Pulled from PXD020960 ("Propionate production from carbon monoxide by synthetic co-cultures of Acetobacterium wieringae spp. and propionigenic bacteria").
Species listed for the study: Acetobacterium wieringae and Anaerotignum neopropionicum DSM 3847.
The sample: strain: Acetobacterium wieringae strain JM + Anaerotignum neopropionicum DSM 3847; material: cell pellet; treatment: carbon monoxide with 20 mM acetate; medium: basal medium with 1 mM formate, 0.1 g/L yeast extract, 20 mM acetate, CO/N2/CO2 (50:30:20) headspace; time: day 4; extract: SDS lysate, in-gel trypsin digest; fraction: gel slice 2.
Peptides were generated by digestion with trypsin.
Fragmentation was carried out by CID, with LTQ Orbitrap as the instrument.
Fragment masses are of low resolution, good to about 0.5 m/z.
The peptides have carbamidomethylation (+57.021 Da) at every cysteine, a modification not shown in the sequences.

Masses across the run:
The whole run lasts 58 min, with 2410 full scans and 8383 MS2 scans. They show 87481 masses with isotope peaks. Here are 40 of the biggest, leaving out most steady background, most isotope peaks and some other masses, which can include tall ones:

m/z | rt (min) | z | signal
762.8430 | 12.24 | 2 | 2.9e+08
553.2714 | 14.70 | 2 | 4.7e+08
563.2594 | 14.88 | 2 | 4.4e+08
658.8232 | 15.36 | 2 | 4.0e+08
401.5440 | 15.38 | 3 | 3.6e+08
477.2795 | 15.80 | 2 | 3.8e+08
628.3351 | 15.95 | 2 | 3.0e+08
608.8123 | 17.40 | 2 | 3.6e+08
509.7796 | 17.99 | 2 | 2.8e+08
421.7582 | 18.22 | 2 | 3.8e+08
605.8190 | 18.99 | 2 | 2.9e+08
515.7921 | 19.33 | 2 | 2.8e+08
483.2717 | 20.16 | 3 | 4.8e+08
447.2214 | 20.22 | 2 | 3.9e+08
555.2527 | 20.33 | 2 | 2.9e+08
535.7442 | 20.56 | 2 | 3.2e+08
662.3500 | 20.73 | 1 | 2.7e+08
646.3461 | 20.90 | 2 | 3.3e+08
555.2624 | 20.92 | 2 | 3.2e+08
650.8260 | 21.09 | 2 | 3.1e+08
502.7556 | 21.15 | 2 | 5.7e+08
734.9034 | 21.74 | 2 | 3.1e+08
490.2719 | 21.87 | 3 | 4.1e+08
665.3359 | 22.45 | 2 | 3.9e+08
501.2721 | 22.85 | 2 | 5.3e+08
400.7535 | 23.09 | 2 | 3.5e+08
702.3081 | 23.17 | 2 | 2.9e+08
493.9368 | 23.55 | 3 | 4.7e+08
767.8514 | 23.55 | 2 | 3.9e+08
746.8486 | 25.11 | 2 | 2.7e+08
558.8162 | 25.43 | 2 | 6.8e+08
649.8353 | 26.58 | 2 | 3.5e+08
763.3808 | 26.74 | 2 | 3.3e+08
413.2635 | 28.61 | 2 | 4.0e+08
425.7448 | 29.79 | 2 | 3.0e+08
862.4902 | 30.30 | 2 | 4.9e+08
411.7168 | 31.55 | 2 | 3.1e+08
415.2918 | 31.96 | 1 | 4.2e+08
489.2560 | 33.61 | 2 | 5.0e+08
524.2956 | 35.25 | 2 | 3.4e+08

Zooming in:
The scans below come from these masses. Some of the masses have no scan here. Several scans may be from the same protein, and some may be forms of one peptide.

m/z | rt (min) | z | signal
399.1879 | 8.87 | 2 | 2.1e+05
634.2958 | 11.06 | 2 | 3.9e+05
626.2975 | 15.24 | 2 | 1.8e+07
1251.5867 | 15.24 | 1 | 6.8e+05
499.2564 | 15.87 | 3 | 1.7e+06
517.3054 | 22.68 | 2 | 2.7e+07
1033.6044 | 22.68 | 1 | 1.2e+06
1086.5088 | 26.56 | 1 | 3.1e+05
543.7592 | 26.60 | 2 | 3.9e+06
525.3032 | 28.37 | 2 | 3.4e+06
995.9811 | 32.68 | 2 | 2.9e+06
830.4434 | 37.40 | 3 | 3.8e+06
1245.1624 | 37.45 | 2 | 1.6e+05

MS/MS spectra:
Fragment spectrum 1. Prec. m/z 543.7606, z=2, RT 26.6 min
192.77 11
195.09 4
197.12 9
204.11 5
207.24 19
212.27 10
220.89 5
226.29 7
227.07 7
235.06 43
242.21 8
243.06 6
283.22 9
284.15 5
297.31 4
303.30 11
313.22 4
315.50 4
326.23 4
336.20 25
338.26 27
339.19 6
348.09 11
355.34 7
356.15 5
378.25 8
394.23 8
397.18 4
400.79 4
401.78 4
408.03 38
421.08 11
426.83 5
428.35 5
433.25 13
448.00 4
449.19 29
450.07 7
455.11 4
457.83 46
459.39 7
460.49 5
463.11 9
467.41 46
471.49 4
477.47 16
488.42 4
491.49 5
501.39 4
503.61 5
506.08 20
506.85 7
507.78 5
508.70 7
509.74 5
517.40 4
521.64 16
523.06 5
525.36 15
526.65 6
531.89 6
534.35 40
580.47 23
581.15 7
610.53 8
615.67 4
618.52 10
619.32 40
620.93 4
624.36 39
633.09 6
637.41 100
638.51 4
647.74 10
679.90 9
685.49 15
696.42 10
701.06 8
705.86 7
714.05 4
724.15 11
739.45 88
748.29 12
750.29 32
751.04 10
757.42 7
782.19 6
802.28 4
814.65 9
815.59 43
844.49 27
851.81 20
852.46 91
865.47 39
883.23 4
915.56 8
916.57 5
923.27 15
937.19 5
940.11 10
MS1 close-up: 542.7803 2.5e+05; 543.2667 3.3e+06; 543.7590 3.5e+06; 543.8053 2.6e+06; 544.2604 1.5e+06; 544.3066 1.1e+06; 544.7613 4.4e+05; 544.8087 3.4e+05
Interpretation: YALDFGDTGK (high)
Source protein: tryptophan synthase (FXB42_14395, A0A5D0WHX1)
Interpreted peaks: [(204.11, "y2"), (207.24, "a2"), (235.06, "b2"), (348.09, "b3"), (463.11, "b4"), (477.47, "y5"), (534.35, "prec-H2O++"), (624.36, "y6"), (739.45, "y7"), (852.46, "y8"), (865.47, "b8-H2O")]

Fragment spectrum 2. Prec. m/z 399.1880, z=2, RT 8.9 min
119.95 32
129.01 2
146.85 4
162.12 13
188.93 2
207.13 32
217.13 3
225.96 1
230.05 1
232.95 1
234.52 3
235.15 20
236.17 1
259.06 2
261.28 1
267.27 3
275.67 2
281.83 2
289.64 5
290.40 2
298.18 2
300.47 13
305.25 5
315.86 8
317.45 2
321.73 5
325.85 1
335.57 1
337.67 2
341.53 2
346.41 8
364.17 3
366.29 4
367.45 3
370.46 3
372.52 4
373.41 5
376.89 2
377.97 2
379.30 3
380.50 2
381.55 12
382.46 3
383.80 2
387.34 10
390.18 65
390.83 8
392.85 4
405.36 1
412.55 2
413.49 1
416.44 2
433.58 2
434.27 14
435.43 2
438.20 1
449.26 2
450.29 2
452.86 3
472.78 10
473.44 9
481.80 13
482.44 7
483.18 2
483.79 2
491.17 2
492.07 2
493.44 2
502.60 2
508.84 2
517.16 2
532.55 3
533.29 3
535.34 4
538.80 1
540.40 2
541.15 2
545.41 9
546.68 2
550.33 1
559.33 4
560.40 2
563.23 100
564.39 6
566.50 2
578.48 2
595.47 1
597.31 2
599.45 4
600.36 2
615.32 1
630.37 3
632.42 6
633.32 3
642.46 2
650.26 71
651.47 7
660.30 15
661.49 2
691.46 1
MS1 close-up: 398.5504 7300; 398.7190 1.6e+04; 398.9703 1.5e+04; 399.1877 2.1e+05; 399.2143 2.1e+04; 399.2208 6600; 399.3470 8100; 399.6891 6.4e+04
Interpretation: FSEEGTK (fairly high)
Source protein: Protein translocase subunit SecD (secD, A0ABY6HA86)
Interpreted peaks: [(207.13, "a2"), (217.13, "b2-H2O"), (235.15, "b2"), (305.25, "y3"), (364.17, "b3"), (390.18, "prec-H2O++"), (434.27, "y4"), (435.43, "y4 iso1"), (545.41, "y5-H2O"), (563.23, "y5"), (564.39, "y5 iso1"), (632.42, "y6-H2O"), (650.26, "y6")]

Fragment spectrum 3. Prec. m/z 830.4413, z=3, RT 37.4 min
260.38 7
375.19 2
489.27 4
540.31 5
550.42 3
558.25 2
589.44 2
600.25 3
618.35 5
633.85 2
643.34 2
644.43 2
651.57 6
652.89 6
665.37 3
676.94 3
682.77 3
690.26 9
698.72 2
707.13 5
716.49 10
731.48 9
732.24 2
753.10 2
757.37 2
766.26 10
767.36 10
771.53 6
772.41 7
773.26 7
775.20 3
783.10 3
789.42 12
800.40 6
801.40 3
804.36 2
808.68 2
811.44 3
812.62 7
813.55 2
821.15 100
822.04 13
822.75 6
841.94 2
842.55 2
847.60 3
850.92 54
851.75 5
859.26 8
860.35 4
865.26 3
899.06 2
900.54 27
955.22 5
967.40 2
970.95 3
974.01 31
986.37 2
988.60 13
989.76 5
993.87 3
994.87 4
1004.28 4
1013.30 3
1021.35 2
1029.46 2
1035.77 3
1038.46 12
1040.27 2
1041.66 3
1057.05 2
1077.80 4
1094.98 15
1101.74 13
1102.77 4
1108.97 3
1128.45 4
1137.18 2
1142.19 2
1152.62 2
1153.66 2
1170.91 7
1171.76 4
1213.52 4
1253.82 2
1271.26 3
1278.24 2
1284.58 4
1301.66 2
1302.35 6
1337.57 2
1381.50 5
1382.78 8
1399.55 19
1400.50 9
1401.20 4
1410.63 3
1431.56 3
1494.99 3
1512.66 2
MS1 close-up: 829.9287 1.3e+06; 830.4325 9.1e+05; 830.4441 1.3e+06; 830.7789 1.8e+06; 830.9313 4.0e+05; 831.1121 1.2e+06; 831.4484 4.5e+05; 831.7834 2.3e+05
Interpretation: TAQLEFVGPDGTVILTGKDVVDSK (fairly high)
Source protein: Protein translocase subunit SecD (secD, A0ABY6HA86)
Interpreted peaks: [(690.26, "b6"), (716.49, "y14++"), (789.42, "b7"), (847.60, "y8"), (850.92, "y17++ or b17++"), (900.54, "y18++"), (974.01, "y19++"), (1038.46, "y20++"), (1094.98, "y21++")]

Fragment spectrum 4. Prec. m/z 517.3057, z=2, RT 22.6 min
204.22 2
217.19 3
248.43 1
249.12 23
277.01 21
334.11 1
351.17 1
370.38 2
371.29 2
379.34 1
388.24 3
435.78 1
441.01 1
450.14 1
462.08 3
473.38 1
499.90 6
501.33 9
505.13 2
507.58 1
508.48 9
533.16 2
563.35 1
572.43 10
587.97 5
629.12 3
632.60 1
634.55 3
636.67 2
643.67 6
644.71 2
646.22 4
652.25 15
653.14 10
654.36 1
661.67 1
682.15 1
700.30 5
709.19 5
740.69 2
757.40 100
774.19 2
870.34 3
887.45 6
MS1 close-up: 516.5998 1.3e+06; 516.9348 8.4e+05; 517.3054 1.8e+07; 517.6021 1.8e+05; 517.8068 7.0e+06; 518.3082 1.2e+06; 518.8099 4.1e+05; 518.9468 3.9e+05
Interpretation: YIGQAIQIK (high)
Source protein: Protein translocase subunit SecD (secD, A0ABY6HA86)
Interpreted peaks: [(249.12, "a2"), (277.01, "b2"), (388.24, "y3"), (462.08, "b4"), (501.33, "y4"), (505.13, "a5"), (508.48, "prec-H2O++"), (533.16, "b5"), (572.43, "y5"), (629.12, "b6-NH3"), (646.22, "b6"), (700.30, "y6"), (757.40, "y7"), (774.19, "b7"), (887.45, "b8")]

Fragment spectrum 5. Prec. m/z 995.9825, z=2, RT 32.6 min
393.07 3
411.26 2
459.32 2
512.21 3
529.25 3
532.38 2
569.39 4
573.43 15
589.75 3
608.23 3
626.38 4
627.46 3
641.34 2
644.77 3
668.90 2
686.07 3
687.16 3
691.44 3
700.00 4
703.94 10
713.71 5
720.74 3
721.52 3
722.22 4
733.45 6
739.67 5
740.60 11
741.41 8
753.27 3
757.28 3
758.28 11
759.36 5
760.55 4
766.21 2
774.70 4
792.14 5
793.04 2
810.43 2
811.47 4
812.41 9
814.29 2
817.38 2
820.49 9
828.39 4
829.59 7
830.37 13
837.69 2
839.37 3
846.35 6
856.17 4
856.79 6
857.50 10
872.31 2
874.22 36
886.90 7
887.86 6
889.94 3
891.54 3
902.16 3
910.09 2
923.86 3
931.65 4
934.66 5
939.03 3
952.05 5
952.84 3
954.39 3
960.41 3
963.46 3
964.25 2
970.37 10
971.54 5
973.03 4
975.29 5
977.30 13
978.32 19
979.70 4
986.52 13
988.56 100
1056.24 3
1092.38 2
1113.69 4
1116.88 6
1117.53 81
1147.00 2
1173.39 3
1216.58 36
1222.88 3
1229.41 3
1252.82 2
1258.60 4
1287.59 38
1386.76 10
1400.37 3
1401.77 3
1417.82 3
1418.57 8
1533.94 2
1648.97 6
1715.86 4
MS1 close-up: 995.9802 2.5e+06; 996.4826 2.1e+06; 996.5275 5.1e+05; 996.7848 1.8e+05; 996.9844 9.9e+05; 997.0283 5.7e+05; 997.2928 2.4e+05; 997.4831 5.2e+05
Interpretation: NDIDFVAVEPASCPSLTR (high)
Source protein: tryptophan synthase (FXB42_14395, A0A5D0WHX1)
Interpreted peaks: [(459.32, "y4-NH3"), (573.43, "y5"), (687.16, "b6-NH3"), (733.45, "y6"), (757.28, "b7-H2O"), (758.28, "b7-NH3"), (759.36, "b7-NH3 iso1"), (820.49, "y7"), (846.35, "a8"), (857.50, "b8-NH3"), (874.22, "b8"), (891.54, "y8"), (970.37, "y9-H2O"), (986.52, "b9-NH3"), (988.56, "y9"), (1117.53, "y10"), (1216.58, "y11"), (1258.60, "b12"), (1287.59, "y12"), (1386.76, "y13"), (1418.57, "b13"), (1715.86, "b16")]

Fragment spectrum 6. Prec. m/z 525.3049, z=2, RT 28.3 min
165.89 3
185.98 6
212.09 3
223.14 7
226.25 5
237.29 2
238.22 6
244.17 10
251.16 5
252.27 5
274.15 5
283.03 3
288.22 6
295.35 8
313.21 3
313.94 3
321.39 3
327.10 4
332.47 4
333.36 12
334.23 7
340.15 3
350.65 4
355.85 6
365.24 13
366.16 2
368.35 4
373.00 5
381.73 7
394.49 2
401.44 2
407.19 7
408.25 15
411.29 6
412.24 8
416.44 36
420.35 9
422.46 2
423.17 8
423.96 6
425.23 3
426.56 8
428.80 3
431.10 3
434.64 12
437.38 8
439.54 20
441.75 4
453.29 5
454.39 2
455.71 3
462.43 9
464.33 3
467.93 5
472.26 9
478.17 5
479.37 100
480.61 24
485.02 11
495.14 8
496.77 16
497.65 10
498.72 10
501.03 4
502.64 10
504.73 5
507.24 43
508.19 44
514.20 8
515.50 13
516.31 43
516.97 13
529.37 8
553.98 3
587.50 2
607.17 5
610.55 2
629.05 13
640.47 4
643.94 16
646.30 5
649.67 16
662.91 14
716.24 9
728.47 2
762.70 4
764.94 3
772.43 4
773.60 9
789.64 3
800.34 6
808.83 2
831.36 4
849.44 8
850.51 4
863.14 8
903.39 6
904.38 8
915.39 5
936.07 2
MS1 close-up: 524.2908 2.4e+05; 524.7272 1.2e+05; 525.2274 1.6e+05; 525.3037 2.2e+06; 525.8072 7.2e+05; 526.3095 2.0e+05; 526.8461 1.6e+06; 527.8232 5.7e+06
Interpretation: LSSLIQFNK (fairly high)
Source protein: Competence protein A (ACWI_23640, A0A1F2PFL6)
Interpreted peaks: [(244.17, "y2-NH3"), (288.22, "b3"), (408.25, "y3"), (416.44, "y7-H2O++"), (514.20, "b5"), (516.31, "prec-H2O++"), (772.43, "b7-NH3"), (849.44, "y7"), (850.51, "y7 iso1"), (903.39, "b8")]

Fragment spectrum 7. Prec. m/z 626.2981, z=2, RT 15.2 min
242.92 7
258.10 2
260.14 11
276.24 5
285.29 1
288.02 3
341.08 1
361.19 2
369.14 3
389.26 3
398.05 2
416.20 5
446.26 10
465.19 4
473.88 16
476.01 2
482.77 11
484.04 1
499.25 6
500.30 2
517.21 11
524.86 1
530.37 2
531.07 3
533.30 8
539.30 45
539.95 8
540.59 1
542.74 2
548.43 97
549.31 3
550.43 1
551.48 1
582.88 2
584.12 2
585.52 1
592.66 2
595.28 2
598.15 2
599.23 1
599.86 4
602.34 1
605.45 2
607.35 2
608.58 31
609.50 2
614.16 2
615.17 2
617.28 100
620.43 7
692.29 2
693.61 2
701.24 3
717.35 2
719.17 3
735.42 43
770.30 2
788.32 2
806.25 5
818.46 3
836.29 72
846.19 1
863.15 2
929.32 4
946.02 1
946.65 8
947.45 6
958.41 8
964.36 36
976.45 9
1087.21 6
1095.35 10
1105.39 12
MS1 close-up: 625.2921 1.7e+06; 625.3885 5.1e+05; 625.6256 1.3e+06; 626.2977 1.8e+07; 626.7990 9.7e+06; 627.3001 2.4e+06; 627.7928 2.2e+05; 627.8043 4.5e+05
Interpretation: GVMQTDSSGLEK (high)
Source protein: Protein translocase subunit SecD (secD, A0ABY6HA86)
Interpreted peaks: [(258.10, "y2-H2O"), (260.14, "a3"), (276.24, "y2"), (288.02, "b3"), (389.26, "y3"), (416.20, "b4"), (446.26, "y4"), (473.88, "y9-H2O++"), (482.77, "y9++"), (499.25, "b5-H2O"), (517.21, "b5"), (533.30, "y5"), (539.30, "y10-H2O++"), (548.43, "y10++"), (617.28, "prec-H2O++"), (620.43, "y6"), (701.24, "b7-H2O"), (719.17, "b7"), (735.42, "y7"), (806.25, "b8"), (818.46, "y8-H2O"), (836.29, "y8"), (958.41, "b10-H2O"), (964.36, "y9"), (976.45, "b10"), (1095.35, "y10"), (1105.39, "b11")]

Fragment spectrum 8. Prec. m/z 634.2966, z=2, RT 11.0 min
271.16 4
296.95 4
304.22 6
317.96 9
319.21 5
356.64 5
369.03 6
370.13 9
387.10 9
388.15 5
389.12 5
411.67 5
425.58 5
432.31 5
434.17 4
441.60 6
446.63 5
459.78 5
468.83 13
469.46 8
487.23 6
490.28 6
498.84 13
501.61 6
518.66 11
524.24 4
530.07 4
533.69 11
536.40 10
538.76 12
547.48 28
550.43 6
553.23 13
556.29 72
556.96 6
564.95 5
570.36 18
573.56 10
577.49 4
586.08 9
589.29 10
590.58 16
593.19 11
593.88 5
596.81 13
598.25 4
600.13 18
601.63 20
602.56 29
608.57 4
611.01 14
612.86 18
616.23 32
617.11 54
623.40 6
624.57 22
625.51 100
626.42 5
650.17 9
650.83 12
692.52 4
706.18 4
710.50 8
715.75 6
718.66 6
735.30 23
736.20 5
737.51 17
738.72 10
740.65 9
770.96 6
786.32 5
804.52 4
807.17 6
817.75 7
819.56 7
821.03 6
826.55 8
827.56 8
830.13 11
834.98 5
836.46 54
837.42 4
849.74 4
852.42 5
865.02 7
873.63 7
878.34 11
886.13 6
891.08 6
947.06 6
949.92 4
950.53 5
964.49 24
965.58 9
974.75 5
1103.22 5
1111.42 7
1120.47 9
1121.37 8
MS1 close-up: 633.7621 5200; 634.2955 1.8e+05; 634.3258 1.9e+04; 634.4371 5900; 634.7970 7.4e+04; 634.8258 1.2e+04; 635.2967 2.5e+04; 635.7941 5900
Against scan 7, the neutral mass is about 16.00 Da heavier. Recurring here: that scan's y8 and y9. Moved by the same mass, divided by the ion's charge: scan 7's b3 to 304.22, b4 to 432.31, y10++ to 556.29.
Interpretation: GVM[Oxidation]QTDSSGLEK (high)
Source protein: Protein translocase subunit SecD (secD, A0ABY6HA86)
Interpreted peaks: [(304.22, "b3"), (432.31, "b4"), (556.29, "y10++"), (625.51, "prec-H2O++"), (735.30, "y7 or b7"), (836.46, "y8"), (837.42, "y8 iso1"), (964.49, "y9"), (965.58, "y9 iso1")]

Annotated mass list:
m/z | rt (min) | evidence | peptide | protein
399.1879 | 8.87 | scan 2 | FSEEGTK | secD
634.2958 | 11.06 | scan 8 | GVM[Oxidation]QTDSSGLEK | secD
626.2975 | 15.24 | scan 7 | GVMQTDSSGLEK | secD
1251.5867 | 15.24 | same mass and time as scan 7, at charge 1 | GVMQTDSSGLEK | secD
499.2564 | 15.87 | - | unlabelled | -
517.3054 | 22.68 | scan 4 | YIGQAIQIK | secD
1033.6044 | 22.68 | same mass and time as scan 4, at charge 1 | YIGQAIQIK | secD
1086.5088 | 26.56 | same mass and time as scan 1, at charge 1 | YALDFGDTGK | tryptophan synthase (A0A5D0WHX1)
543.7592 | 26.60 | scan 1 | YALDFGDTGK | tryptophan synthase (A0A5D0WHX1)
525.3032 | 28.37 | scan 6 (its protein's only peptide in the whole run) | LSSLIQFNK | Competence protein A (A0A1F2PFL6) (rests on one peptide)
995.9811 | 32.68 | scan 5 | NDIDFVAVEPASCPSLTR | tryptophan synthase (A0A5D0WHX1)
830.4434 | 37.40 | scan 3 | TAQLEFVGPDGTVILTGKDVVDSK | secD
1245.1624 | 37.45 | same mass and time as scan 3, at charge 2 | TAQLEFVGPDGTVILTGKDVVDSK | secD

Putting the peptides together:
- Scans 1 and 5: 2 peptides of tryptophan synthase (FXB42_14395, A0A5D0WHX1). These scans cover residues 288-305 and 308-317 of its 457 residues.
- Scans 2, 3, 4, 7 and 8: 4 peptides of Protein translocase subunit SecD (secD, A0ABY6HA86). These scans cover residues 126-161, 168-174 and 183-191 of its 422 residues.